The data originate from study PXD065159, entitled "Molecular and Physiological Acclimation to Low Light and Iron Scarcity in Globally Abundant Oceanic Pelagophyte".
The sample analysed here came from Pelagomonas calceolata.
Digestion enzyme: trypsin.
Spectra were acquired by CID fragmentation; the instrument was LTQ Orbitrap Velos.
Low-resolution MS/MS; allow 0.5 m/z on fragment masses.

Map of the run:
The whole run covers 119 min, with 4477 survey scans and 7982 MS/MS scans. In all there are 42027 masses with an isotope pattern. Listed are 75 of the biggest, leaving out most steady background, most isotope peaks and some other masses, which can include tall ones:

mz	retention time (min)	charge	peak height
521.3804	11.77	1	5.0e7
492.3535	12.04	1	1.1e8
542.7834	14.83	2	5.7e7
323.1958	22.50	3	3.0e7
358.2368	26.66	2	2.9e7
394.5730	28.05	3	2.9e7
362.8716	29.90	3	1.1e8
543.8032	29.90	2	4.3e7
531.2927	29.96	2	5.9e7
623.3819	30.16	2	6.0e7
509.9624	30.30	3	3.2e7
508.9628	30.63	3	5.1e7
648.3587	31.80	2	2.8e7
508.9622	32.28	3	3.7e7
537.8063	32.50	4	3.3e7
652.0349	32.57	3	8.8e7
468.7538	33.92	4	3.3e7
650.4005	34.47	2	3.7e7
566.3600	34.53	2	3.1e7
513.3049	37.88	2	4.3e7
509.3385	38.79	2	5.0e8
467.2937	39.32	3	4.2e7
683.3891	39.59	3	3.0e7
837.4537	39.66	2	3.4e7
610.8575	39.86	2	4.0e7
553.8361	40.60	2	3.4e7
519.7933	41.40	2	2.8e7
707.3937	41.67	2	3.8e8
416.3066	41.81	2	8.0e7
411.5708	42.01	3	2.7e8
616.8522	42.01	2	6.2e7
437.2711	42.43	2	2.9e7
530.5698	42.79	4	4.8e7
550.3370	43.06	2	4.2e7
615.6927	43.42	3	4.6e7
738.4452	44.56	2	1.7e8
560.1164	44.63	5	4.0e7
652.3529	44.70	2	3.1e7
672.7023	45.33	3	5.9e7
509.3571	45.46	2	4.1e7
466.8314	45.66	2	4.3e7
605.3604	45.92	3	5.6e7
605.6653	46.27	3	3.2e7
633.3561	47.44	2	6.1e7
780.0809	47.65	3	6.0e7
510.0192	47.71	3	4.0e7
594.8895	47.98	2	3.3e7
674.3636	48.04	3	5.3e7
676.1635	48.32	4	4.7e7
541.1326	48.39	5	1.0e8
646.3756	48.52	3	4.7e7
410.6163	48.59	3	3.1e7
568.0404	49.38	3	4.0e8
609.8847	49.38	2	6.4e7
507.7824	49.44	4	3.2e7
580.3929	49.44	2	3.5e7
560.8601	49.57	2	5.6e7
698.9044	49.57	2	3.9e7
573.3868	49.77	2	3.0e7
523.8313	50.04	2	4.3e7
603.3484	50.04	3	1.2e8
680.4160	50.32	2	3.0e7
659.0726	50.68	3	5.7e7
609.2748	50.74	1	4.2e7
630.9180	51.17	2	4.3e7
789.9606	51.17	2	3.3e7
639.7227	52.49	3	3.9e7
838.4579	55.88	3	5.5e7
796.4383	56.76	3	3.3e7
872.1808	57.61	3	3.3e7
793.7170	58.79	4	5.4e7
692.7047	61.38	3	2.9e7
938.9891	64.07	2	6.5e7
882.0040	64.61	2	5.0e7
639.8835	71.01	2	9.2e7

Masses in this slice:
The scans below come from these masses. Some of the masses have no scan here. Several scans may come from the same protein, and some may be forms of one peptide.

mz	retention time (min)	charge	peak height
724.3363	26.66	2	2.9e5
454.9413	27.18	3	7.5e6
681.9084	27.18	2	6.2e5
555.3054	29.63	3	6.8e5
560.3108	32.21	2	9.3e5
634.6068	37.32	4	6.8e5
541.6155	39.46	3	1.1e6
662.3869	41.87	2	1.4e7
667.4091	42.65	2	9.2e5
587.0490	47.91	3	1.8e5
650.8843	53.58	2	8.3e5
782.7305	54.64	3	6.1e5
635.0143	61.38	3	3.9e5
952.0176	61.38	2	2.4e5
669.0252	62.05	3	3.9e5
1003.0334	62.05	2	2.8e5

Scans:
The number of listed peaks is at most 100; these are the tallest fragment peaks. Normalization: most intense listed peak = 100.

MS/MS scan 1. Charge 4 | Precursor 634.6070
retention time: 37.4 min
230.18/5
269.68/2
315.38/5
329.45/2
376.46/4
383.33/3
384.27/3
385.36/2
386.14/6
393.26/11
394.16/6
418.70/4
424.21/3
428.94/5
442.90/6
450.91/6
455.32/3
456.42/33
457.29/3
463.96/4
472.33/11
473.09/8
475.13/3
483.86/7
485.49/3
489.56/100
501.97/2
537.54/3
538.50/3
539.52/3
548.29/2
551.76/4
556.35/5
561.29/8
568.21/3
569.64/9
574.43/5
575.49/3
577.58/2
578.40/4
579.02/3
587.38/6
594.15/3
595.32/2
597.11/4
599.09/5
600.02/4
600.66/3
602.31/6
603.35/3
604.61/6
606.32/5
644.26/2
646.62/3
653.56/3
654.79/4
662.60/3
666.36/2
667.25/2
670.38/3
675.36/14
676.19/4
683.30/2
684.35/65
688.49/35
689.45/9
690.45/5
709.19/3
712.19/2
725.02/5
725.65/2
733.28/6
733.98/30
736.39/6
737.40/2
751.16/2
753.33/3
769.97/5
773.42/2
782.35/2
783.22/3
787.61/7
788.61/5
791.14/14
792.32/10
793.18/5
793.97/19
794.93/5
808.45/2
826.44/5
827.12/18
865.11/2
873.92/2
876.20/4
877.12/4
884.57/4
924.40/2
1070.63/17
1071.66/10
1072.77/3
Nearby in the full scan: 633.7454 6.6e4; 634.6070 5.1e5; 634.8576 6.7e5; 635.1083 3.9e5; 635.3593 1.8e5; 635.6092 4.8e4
ID: [TMT6plex]-VGSTGGPVADVPNPDK[TMT6plex]TPGRR
How sure: high, 99%
Annotated peaks:
mz,ion
386.14,b2+
393.26,b7++
456.42,y10+++
472.33,y6++
489.56,y11+++
574.43,b4+
675.36,y10-NH3++ or y10-H2O++
684.35,y10++
688.49,b6+ or y18+++
791.14,y12++
884.57,b8+
1070.63,b10+
1071.66,b10+ 13C

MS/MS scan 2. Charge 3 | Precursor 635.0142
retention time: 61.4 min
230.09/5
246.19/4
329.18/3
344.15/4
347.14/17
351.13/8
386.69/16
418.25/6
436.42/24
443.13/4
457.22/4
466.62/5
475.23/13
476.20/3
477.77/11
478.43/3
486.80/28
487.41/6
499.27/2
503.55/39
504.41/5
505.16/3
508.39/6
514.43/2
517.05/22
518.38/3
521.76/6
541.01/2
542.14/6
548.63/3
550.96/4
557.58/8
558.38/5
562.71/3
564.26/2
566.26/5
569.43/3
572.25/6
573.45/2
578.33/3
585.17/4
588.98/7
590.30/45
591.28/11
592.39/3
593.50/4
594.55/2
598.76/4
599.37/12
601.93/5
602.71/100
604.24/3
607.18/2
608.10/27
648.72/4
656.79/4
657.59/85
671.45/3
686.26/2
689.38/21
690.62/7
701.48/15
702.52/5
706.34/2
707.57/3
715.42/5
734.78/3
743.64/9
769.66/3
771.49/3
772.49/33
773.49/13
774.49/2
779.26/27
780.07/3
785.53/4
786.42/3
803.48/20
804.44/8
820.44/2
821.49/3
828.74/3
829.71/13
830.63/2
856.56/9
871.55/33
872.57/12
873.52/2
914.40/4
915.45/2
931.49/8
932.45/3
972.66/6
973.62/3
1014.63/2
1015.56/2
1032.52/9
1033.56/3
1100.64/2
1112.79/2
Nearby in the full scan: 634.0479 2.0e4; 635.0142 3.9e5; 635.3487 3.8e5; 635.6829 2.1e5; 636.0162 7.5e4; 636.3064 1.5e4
ID: [TMT6plex]-MGVLAAVTQNVDGATAR
How sure: high, 99%
Annotated peaks:
mz,ion
246.19,y2+
329.18,y3-H2O+
347.14,y3+
436.42,b7++
475.23,y5+
476.20,y5+ 13C
477.77,b8-H2O++
486.80,b8++
499.27,b3-H2O+
517.05,y10++
566.26,y11++
572.25,y6-H2O+
590.30,y6+
591.28,y6+ 13C
608.10,b10++
657.59,b11++
689.38,y7+
701.48,b5+
702.52,b5+ 13C
743.64,y15++ or b13++
772.49,b6+
773.49,b6+ 13C
779.26,b14++
803.48,y8+
804.44,y8+ 13C
829.71,b15++
871.55,b7+
872.57,b7+ 13C
931.49,y9+
932.45,y9+ 13C
972.66,b8+
973.62,b8+ 13C
1032.52,y10+
1033.56,y10+ 13C
1100.64,b9+

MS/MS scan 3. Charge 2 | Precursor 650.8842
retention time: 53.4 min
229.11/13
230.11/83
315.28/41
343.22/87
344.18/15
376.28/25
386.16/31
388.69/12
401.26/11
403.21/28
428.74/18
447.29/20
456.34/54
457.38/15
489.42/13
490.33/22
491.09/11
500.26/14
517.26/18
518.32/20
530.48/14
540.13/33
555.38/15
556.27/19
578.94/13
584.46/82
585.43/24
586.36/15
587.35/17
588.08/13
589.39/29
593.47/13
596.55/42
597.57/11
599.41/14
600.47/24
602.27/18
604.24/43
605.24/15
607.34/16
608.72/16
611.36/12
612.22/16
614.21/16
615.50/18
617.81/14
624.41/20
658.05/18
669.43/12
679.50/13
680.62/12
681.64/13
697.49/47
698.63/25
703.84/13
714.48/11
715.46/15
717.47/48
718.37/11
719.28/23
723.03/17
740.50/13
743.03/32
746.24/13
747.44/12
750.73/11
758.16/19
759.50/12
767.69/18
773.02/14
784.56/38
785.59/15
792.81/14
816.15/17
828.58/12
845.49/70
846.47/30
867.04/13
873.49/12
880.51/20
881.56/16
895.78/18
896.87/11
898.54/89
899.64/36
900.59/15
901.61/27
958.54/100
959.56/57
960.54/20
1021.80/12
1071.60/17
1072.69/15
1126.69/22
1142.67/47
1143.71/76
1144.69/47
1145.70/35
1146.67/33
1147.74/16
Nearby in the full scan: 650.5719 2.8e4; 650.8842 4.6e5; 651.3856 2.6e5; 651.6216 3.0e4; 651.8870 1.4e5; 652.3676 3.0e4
ID: [TMT6plex]-IIQLSNPMR
How sure: high, 99%
Annotated peaks:
mz,ion
315.28,a1+
343.22,b1+
403.21,y3+
456.34,b2+
457.38,b2+ 13C
500.26,y4-NH3+
517.26,y4+
584.46,b3+
585.43,b3+ 13C
604.24,y5+
605.24,y5+ 13C
679.50,b4-H2O+
697.49,b4+
698.63,b4+ 13C
717.47,y6+
718.37,y6+ 13C
784.56,b5+
785.59,b5+ 13C
845.49,y7+
846.47,y7+ 13C
898.54,b6+
899.64,b6+ 13C
958.54,y8+
959.56,y8+ 13C
1126.69,b8+

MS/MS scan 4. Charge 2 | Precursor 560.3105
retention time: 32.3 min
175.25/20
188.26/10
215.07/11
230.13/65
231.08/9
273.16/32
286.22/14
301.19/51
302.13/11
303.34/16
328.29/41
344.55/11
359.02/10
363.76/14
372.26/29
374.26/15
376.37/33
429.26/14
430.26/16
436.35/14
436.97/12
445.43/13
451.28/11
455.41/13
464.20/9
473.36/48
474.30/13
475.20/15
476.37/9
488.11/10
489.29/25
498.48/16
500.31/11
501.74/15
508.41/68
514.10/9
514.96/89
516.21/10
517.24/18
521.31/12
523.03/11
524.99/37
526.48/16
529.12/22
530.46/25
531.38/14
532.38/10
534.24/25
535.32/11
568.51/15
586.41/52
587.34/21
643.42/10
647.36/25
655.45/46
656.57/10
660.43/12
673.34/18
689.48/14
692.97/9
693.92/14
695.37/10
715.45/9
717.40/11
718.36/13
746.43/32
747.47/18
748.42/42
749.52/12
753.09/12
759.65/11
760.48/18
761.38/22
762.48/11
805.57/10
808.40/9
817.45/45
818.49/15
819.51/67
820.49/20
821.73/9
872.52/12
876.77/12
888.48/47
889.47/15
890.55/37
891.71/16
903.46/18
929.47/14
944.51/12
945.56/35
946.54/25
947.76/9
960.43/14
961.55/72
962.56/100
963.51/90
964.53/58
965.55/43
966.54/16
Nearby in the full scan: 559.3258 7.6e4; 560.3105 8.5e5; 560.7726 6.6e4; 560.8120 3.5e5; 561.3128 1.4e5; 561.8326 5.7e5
ID: [TMT6plex]-AATLC[Carbamidomethyl]AAGR
How sure: high, 99%
Annotated peaks:
mz,ion
175.25,y1+
273.16,a1+
286.22,y3-NH3+
301.19,b1+
303.34,y3+
372.26,b2+
374.26,y4+
455.41,b3-H2O+
473.36,b3+
474.30,b3+ 13C
517.24,y5-NH3+
534.24,y5+
535.32,y5+ 13C
586.41,b4+
587.34,b4+ 13C
647.36,y6+
746.43,b5+
747.47,b5+ 13C
748.42,y7+
749.52,y7+ 13C
817.45,b6+
818.49,b6+ 13C
819.51,y8+
820.49,y8+ 13C
888.48,b7+
889.47,b7+ 13C
945.56,b8+
946.54,b8+ 13C

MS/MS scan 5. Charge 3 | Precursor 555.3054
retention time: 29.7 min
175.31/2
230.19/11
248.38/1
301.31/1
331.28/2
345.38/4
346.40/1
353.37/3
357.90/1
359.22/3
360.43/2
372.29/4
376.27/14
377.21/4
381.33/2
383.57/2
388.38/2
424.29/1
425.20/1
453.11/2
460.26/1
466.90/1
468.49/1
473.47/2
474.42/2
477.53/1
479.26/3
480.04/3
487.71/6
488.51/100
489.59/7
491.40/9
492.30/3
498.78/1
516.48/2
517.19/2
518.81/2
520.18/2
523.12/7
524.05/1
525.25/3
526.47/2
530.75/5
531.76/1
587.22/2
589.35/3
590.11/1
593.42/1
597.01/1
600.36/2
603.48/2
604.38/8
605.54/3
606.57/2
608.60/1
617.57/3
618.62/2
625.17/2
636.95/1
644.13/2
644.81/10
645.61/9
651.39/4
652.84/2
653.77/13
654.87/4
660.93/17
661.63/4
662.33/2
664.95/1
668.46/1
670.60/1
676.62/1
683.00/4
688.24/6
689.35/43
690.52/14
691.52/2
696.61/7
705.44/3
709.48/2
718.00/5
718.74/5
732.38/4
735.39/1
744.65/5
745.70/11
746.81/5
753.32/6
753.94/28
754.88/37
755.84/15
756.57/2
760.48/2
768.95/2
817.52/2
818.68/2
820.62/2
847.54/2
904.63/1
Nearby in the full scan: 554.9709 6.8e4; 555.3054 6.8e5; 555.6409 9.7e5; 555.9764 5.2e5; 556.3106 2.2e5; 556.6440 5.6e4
ID: [TMT6plex]-EQSDASGRLDK[TMT6plex]
How sure: high, 99%
Annotated peaks:
mz,ion
376.27,y1+
377.21,y1+ 13C
488.51,y7++
491.40,y2+
492.30,y2+ 13C
530.75,b8++
589.35,y9++
604.38,y3+
605.54,y3+ 13C
644.81,b10++
653.77,y10++
689.35,b4+
690.52,b4+ 13C

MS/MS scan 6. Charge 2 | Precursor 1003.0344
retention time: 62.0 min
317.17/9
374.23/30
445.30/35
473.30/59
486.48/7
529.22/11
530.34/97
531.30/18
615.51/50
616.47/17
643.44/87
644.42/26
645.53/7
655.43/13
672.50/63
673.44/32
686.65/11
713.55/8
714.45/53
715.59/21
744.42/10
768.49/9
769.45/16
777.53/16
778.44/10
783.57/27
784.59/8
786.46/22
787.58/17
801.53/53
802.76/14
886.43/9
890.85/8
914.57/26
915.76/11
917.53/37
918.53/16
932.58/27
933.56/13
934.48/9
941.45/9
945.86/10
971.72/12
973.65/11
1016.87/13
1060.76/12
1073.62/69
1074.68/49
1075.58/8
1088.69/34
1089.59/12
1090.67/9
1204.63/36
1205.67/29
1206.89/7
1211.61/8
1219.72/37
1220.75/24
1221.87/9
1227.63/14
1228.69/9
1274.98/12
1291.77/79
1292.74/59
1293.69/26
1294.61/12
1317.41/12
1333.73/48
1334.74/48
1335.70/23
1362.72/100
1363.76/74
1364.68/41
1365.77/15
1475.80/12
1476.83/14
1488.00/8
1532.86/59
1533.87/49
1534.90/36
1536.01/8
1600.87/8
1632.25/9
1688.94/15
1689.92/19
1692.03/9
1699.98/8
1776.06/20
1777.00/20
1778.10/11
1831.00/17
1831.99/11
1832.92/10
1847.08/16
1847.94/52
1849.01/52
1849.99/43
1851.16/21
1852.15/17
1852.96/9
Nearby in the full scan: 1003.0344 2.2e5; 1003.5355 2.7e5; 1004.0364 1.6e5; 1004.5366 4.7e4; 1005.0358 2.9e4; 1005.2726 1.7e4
ID: [TMT6plex]-SGVGIASMGVMNPGLVMR
How sure: high, 99%
Annotated peaks:
mz,ion
317.17,b1+
374.23,b2+
445.30,a3+
473.30,b3+
530.34,b4+
531.30,b4+ 13C
643.44,b5+
644.42,b5+ 13C
655.43,y6-NH3+
672.50,y6+
673.44,y6+ 13C
714.45,b6+
715.59,b6+ 13C
768.49,y7-H2O+
769.45,y7-NH3+
783.57,b7-H2O+
784.59,b7-H2O+ 13C
786.46,y7+
801.53,b7+
914.57,b8-H2O+
915.76,b8-H2O+ 13C
917.53,y8+
918.53,y8+ 13C
932.58,b8+
933.56,b8+ 13C
1073.62,y10+
1074.68,y10+ 13C
1088.69,b10+
1089.59,b10+ 13C
1204.63,y11+
1205.67,y11+ 13C
1219.72,b11+
1220.75,b11+ 13C
1291.77,y12+
1292.74,y12+ 13C
1333.73,b12+
1334.74,b12+ 13C
1362.72,y13+
1363.76,y13+ 13C
1475.80,y14+
1476.83,y14+ 13C
1532.86,y15+
1533.87,y15+ 13C
1600.87,b15+
1688.94,y17+
1689.92,y17+ 13C
1699.98,b16+
1831.00,b17+
1831.99,b17+ 13C

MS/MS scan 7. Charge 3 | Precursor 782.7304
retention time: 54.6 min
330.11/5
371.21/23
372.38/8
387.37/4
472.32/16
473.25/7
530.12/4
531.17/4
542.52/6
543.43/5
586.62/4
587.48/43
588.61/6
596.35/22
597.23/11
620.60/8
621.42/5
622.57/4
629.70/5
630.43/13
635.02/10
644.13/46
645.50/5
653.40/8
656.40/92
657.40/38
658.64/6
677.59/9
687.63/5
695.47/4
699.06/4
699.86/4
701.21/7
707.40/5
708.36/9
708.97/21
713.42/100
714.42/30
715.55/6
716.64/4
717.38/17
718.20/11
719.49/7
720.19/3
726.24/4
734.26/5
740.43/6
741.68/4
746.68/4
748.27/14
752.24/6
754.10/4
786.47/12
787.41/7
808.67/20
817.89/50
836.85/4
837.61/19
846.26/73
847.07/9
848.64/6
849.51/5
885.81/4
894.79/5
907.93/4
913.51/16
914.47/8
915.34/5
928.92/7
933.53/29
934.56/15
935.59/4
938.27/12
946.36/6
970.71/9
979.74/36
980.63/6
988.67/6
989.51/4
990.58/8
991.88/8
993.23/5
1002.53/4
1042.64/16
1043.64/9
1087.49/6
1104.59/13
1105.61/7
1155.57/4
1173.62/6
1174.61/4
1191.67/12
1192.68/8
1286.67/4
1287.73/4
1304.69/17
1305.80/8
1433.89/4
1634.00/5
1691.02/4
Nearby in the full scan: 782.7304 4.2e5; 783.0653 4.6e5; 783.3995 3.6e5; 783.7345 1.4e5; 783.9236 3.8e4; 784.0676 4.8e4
ID: [TMT6plex]-ALQDEFGNSLEEAGPSTPVR
How sure: high, 99%
Annotated peaks:
mz,ion
371.21,y3+
372.38,y3+ 13C
472.32,y4+
473.25,y4+ 13C
542.52,b3+
596.35,b9++
644.13,b10-H2O++
656.40,y6+
695.47,y7-H2O+
707.40,y14++
708.36,b11-H2O++
713.42,y7+
714.42,y7+ 13C
717.38,b11++
786.47,b5+
787.41,b5+ 13C
808.67,b13-H2O++
817.89,b13++
846.26,b14++
913.51,y9+
914.47,y9+ 13C
933.53,b6+
934.56,b6+ 13C
938.27,b16++
979.74,b17-H2O++
988.67,b17++
990.58,b7+
1042.64,y10+
1043.64,y10+ 13C
1104.59,b8+
1105.61,b8+ 13C
1155.57,y11+
1173.62,b9-H2O+
1191.67,b9+
1192.68,b9+ 13C
1286.67,b10-H2O+
1304.69,b10+
1305.80,b10+ 13C

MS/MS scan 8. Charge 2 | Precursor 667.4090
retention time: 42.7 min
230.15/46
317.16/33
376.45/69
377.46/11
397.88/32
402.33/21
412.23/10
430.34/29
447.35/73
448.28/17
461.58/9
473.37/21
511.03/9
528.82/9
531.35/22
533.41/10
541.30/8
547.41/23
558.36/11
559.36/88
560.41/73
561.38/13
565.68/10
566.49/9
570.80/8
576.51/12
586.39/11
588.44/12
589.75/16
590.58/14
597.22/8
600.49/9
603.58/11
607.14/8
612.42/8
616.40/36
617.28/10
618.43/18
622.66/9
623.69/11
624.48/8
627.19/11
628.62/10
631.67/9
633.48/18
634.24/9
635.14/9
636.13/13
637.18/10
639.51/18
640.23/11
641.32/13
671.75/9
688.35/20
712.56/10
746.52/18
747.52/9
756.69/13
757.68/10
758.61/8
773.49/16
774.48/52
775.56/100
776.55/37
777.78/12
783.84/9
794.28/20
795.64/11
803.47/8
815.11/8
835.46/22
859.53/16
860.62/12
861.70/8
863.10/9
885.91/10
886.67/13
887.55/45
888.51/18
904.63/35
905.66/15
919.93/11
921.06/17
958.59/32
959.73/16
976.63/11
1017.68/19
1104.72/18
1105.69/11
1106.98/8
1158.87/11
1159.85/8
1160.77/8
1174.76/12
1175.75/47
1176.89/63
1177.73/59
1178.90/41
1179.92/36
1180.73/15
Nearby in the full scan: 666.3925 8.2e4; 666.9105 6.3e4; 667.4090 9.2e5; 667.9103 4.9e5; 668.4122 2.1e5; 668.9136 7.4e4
ID: [TMT6plex]-SLESQIAK[TMT6plex]
How sure: high, 99%
Annotated peaks:
mz,ion
317.16,b1+
376.45,y1+
377.46,y1+ 13C
402.33,a2+
412.23,b2-H2O+
430.34,b2+
447.35,y2+
448.28,y2+ 13C
531.35,a3+
541.30,b3-H2O+
559.36,b3+
688.35,y4+
774.48,b5+
775.56,y5+
776.55,y5+ 13C
887.55,b6+
888.51,b6+ 13C
904.63,y6+
905.66,y6+ 13C
958.59,b7+
959.73,b7+ 13C
1017.68,y7+

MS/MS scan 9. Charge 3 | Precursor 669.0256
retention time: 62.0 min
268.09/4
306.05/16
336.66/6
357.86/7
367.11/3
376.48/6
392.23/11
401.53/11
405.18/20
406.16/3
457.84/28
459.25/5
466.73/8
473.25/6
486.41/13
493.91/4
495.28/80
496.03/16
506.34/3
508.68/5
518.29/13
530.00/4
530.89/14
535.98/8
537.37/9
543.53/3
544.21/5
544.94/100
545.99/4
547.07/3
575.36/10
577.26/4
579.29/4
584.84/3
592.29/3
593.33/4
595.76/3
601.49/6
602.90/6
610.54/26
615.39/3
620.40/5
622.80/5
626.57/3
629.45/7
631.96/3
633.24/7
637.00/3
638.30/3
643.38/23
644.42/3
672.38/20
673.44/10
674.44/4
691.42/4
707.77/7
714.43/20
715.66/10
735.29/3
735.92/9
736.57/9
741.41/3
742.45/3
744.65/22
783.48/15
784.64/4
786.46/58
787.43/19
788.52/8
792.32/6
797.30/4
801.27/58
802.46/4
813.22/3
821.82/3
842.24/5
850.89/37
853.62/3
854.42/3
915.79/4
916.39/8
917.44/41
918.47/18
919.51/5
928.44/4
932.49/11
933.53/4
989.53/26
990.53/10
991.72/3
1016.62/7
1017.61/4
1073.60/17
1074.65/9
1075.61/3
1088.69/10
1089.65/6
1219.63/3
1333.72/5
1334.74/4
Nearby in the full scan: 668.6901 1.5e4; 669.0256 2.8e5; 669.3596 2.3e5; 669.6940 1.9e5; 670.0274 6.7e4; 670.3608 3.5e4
The same neutral mass as scan 6, at another charge and at about the same time. Recurring here: that scan's b8+, b10+, b11+, b12+, y6+, y7+, y8+ and y10+.
ID: [TMT6plex]-SGVGIASMGVMNPGLVMR
How sure: high, 99%
Annotated peaks:
mz,ion
306.05,y2+
405.18,y3+
406.16,y3+ 13C
473.25,b3+
486.41,b9-H2O++
495.28,b9++
518.29,y4+
535.98,b10-H2O++
537.37,y10++
544.94,b10++
575.36,y5+
602.90,y11++
610.54,b11++
643.38,b5+
644.42,b5+ 13C
672.38,y6+
673.44,y6+ 13C
714.43,b6+
744.65,b14++
783.48,b7-H2O+
784.64,b7-H2O+ 13C
786.46,y7+
787.43,y7+ 13C
801.27,b15++
850.89,b16++
916.39,b17++
917.44,y8+
918.47,y8+ 13C
932.49,b8+
933.53,b8+ 13C
989.53,b9+
990.53,b9+ 13C
1016.62,y9+
1017.61,y9+ 13C
1073.60,y10+
1074.65,y10+ 13C
1088.69,b10+
1089.65,b10+ 13C
1219.63,b11+
1333.72,b12+
1334.74,b12+ 13C

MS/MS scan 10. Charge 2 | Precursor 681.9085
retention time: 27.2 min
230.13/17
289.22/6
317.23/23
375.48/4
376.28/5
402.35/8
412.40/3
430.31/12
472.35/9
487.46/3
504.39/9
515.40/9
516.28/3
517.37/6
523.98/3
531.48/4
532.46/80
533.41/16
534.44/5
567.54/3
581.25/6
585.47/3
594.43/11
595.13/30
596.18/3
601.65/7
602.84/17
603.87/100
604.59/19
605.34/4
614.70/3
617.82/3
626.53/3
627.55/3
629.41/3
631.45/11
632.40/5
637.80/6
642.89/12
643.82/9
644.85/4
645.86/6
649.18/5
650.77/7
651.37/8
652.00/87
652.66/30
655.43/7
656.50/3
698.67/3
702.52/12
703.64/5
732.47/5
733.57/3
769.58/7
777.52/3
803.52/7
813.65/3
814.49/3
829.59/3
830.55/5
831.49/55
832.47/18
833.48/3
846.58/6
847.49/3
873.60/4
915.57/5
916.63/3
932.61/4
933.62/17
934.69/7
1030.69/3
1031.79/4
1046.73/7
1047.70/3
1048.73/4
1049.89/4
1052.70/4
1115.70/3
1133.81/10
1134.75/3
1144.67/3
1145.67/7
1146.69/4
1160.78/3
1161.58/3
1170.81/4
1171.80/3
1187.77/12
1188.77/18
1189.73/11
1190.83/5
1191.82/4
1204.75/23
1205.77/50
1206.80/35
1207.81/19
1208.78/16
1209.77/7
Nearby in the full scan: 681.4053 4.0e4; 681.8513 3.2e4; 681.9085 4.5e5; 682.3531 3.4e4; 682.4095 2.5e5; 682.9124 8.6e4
ID: [TMT6plex]-SISNAEK[TMT6plex]R
How sure: high, 99%
Annotated peaks:
mz,ion
289.22,a1+
317.23,b1+
402.35,a2+
412.40,b2-H2O+
430.31,b2+
515.40,y2-NH3+
516.28,y2-NH3+ 13C
517.37,b3+
532.46,y2+
533.41,y2+ 13C
595.13,b7++
631.45,b4+
632.40,b4+ 13C
702.52,b5+
703.64,b5+ 13C
732.47,y4+
733.57,y4+ 13C
803.52,a6+
831.49,b6+
832.47,b6+ 13C
846.58,y5+
847.49,y5+ 13C
915.57,y6-H2O+
933.62,y6+
934.69,y6+ 13C
1046.73,y7+
1047.70,y7+ 13C
1160.78,a7+
1170.81,b7-H2O+
1188.77,b7+
1189.73,b7+ 13C

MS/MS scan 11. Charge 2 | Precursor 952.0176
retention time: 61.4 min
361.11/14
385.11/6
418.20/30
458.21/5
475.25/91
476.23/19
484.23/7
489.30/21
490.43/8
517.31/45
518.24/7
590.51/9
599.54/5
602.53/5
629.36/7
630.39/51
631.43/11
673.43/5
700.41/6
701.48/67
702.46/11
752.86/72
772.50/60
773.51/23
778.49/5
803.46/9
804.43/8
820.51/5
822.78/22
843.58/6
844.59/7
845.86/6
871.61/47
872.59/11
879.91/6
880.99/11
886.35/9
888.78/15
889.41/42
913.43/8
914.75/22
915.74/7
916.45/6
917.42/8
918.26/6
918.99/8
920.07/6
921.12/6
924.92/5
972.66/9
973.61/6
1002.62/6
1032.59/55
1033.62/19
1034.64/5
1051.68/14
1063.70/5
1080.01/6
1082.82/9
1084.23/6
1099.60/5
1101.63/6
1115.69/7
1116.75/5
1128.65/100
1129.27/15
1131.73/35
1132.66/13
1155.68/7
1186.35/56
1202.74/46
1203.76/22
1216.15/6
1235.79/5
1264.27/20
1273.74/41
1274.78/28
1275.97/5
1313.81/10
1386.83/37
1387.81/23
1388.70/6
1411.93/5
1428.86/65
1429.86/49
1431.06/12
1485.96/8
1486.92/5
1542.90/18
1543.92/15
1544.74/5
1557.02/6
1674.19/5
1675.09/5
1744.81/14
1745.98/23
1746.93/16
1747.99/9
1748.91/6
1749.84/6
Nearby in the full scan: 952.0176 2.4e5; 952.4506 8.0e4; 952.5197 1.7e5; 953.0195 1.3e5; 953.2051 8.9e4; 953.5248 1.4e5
Same neutral mass as scan 2, at another charge and at about the same time. Recurring here: that scan's b5+, b6+, b7+, b8+, y5+, y6+, y8+ and y10+.
ID: [TMT6plex]-MGVLAAVTQNVDGATAR
How sure: high, 99%
Annotated peaks:
mz,ion
418.20,b2+ or y4+
458.21,y5-NH3+
475.25,y5+
476.23,y5+ 13C
489.30,a3+
517.31,b3+
518.24,b3+ 13C
590.51,y6+
602.53,a4+
630.39,b4+
631.43,b4+ 13C
673.43,a5+
701.48,b5+
702.46,b5+ 13C
772.50,b6+
773.51,b6+ 13C
803.46,y8+
843.58,a7+
871.61,b7+
872.59,b7+ 13C
913.43,y9-H2O+
972.66,b8+
973.61,b8+ 13C
1032.59,y10+
1033.62,y10+ 13C
1131.73,y11+
1132.66,y11+ 13C
1202.74,y12+
1203.76,y12+ 13C
1273.74,y13+
1274.78,y13+ 13C
1313.81,b11+
1386.83,y14+
1387.81,y14+ 13C
1411.93,b12-NH3+
1428.86,b12+
1429.86,b12+ 13C
1542.90,y16+
1543.92,y16+ 13C
1557.02,b14+

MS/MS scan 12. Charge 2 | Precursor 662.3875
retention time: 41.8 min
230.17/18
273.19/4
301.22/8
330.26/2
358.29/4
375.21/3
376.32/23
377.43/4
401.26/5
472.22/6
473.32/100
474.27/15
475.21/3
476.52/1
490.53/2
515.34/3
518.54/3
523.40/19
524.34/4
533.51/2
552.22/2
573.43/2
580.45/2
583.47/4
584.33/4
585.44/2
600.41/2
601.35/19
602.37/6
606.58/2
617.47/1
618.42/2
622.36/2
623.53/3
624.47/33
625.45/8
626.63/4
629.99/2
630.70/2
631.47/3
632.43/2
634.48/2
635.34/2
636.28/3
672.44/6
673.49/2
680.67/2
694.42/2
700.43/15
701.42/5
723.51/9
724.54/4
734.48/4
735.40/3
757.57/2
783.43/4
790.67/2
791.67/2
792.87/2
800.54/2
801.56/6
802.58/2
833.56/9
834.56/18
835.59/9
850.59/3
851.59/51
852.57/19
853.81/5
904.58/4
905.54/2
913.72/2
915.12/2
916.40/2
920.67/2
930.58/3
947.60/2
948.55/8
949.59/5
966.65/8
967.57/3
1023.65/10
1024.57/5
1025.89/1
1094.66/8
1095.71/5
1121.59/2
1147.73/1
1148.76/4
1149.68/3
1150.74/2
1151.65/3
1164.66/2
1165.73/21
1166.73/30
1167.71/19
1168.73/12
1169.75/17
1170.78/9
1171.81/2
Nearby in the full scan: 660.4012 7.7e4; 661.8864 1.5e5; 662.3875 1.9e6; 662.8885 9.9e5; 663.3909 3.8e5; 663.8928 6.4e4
ID: [TMT6plex]-AGDQVTFK[TMT6plex]
How sure: high, 99%
Annotated peaks:
mz,ion
273.19,a1+
301.22,b1+
330.26,a2+
376.32,y1+
377.43,y1+ 13C
473.32,b3+
474.27,b3+ 13C
523.40,y2+
524.34,y2+ 13C
584.33,b4-NH3+
601.35,b4+
602.37,b4+ 13C
624.47,y3+
625.45,y3+ 13C
672.44,a5+
700.43,b5+
701.42,b5+ 13C
723.51,y4+
724.54,y4+ 13C
783.43,b6-H2O+
801.56,b6+
802.58,b6+ 13C
833.56,y5-H2O+
834.56,y5-NH3+
835.59,y5-NH3+ 13C
851.59,y5+
852.57,y5+ 13C
930.58,b7-H2O+
966.65,y6+
967.57,y6+ 13C
1023.65,y7+
1024.57,y7+ 13C

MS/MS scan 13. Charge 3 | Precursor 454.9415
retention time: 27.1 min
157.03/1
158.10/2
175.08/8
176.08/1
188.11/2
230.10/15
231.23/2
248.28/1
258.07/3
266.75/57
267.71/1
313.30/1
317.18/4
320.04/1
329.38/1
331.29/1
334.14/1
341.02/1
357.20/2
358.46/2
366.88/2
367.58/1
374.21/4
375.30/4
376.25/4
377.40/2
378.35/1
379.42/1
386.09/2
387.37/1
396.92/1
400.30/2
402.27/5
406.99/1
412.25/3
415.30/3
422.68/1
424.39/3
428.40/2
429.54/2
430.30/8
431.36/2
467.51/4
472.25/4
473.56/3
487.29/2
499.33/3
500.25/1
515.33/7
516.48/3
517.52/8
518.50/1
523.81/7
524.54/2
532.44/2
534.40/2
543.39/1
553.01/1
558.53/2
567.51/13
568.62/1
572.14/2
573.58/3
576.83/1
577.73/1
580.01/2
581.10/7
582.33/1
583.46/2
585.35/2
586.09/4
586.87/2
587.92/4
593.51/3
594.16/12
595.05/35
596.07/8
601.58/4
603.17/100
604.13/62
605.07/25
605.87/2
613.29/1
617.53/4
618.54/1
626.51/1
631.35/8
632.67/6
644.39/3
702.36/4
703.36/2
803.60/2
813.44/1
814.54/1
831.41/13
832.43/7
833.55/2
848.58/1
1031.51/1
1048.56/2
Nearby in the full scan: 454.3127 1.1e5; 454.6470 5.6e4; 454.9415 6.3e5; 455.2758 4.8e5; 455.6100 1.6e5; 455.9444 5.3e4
The same neutral mass as scan 10, in a different charge state and at about the same time. Recurring here: that scan's b1+, b2+, b4+, b5+, b6+, b7++ and y2+.
ID: [TMT6plex]-SISNAEK[TMT6plex]R
How sure: high, 99%
Annotated peaks:
mz,ion
175.08,y1+
266.75,y2++
317.18,b1+
402.27,a2+
412.25,b2-H2O+
430.30,b2+
431.36,b2+ 13C
499.33,b3-H2O+
500.25,b3-H2O+ 13C
523.81,y7++
532.44,y2+
595.05,b7++
631.35,b4+
644.39,y3-NH3+
702.36,b5+
703.36,b5+ 13C
831.41,b6+
832.43,b6+ 13C

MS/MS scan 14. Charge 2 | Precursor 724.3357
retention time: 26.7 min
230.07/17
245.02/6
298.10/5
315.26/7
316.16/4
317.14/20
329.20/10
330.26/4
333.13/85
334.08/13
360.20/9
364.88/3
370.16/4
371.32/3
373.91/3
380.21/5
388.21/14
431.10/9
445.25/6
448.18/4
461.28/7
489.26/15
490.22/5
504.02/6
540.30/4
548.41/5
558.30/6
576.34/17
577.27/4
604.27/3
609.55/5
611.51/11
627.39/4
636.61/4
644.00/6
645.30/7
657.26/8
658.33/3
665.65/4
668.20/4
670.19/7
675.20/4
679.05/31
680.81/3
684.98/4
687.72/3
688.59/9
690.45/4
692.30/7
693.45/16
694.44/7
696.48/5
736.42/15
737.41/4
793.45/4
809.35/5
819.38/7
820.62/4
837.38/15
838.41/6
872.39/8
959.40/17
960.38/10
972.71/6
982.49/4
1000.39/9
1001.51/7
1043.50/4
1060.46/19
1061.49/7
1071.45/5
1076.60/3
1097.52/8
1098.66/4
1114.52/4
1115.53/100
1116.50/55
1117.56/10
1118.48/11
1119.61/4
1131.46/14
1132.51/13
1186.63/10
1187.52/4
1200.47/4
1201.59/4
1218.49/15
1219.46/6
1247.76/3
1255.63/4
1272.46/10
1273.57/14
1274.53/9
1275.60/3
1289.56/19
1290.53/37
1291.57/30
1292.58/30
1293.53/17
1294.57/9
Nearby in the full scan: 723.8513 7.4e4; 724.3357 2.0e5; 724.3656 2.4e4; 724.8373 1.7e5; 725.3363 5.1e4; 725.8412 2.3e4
ID: [TMT6plex]-SATSC[Carbamidomethyl]TYDASR
How sure: high, 99%
Annotated peaks:
mz,ion
315.26,y3-H2O+
317.14,b1+
333.13,y3+
360.20,a2+
370.16,b2-H2O+
388.21,b2+
431.10,y4-NH3+
448.18,y4+
461.28,a3+
489.26,b3+
490.22,b3+ 13C
548.41,a4+
558.30,b4-H2O+
576.34,b4+
577.27,b4+ 13C
736.42,b5+
737.41,b5+ 13C
819.38,b6-H2O+
837.38,b6+
838.41,b6+ 13C
872.39,y7+
959.40,y8+
960.38,y8+ 13C
982.49,b7-H2O+
1000.39,b7+
1001.51,b7+ 13C
1043.50,y9-NH3+
1060.46,y9+
1061.49,y9+ 13C
1097.52,b8-H2O+
1098.66,b8-H2O+ 13C
1114.52,y10-NH3+
1115.53,b8+
1116.50,b8+ 13C
1131.46,y10+
1186.63,b9+
1187.52,b9+ 13C
1255.63,b10-H2O+
1273.57,b10+
1274.53,b10+ 13C

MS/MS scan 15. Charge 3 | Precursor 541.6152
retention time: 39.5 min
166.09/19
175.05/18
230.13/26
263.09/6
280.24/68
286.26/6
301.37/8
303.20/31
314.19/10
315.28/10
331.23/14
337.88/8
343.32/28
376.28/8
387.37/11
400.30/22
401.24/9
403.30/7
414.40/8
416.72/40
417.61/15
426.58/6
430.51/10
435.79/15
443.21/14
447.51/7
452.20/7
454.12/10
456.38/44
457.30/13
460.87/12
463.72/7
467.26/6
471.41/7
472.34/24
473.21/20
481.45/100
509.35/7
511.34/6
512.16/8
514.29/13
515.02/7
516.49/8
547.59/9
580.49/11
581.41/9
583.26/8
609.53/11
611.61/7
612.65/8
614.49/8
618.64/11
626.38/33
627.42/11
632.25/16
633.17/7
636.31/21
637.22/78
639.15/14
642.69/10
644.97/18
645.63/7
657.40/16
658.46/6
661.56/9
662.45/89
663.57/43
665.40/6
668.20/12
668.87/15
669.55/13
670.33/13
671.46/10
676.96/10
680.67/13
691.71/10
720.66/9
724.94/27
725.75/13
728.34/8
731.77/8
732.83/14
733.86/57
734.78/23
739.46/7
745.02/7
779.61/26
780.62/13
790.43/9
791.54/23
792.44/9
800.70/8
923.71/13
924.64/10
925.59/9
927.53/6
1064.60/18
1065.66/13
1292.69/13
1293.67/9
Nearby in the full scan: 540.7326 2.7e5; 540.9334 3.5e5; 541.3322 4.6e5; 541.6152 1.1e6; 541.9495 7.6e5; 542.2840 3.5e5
ID: [TMT6plex]-AVFDESADVERR
How sure: fairly high, 95%
Annotated peaks:
mz,ion
175.05,y1+
280.24,y4++
301.37,b1+
331.23,y2+
337.88,y5++
400.30,b2+
416.72,y7++
481.45,y8++
612.65,y10++
657.40,y5-NH3+
658.46,y5-NH3+ 13C
662.45,b4+
663.57,b4+ 13C
724.94,b11++
791.54,b5+
792.44,b5+ 13C
1064.60,b8+
1065.66,b8+ 13C
1292.69,b10+
1293.67,b10+ 13C

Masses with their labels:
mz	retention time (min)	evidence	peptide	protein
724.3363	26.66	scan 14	[TMT6plex]-SATSC[Carbamidomethyl]TYDASR	Armadillo repeat-containing protein 6 (A0A8J2WZS5)
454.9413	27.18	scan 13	[TMT6plex]-SISNAEK[TMT6plex]R	40S ribosomal protein S15a (A0A8J2SET8)
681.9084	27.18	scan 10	[TMT6plex]-SISNAEK[TMT6plex]R	40S ribosomal protein S15a (A0A8J2SET8)
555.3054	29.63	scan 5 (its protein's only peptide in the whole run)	[TMT6plex]-EQSDASGRLDK[TMT6plex]	Uncharacterized protein (A0A8J2SX75) (rests on one peptide)
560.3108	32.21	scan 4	[TMT6plex]-AATLC[Carbamidomethyl]AAGR	Armadillo repeat-containing protein 6 (A0A8J2WZS5)
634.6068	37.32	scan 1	[TMT6plex]-VGSTGGPVADVPNPDK[TMT6plex]TPGRR	Translation initiation factor IF-2, chloroplastic (A0A8J2SKJ2)
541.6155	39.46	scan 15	[TMT6plex]-AVFDESADVERR	Armadillo repeat-containing protein 6 (A0A8J2WZS5)
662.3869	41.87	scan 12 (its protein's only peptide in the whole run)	[TMT6plex]-AGDQVTFK[TMT6plex]	plastoquinol--plastocyanin reductase (A0A7S3ZPL7) (rests on one peptide)
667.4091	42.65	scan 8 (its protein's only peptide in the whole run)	[TMT6plex]-SLESQIAK[TMT6plex]	Annexin (A0A7S3ZSV0) (rests on one peptide)
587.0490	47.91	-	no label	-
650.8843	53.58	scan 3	[TMT6plex]-IIQLSNPMR	Translation initiation factor IF-2, chloroplastic (A0A8J2SKJ2)
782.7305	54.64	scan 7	[TMT6plex]-ALQDEFGNSLEEAGPSTPVR	Translation initiation factor IF-2, chloroplastic (A0A8J2SKJ2)
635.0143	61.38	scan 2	[TMT6plex]-MGVLAAVTQNVDGATAR	Translation initiation factor IF-2, chloroplastic (A0A8J2SKJ2)
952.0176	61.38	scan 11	[TMT6plex]-MGVLAAVTQNVDGATAR	Translation initiation factor IF-2, chloroplastic (A0A8J2SKJ2)
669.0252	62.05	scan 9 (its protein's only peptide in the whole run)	[TMT6plex]-SGVGIASMGVMNPGLVMR	V-type proton ATPase proteolipid subunit (A0A8J2X6I2) (rests on one peptide)
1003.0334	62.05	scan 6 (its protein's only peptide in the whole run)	[TMT6plex]-SGVGIASMGVMNPGLVMR	V-type proton ATPase proteolipid subunit (A0A8J2X6I2) (rests on one peptide)

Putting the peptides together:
- Scans 1, 2, 3, 7 and 11: 4 peptides of Translation initiation factor IF-2, chloroplastic (PECAL_3P20530, A0A8J2SKJ2). These scans cover residues 74-82, 109-129, 222-238 and 509-528 of its 799 residues.
- Scans 4, 14 and 15: 3 peptides of Armadillo repeat-containing protein 6 (PECAL_3P26990, A0A8J2WZS5). These scans cover residues 92-100, 250-260 and 507-518 of its 538 residues.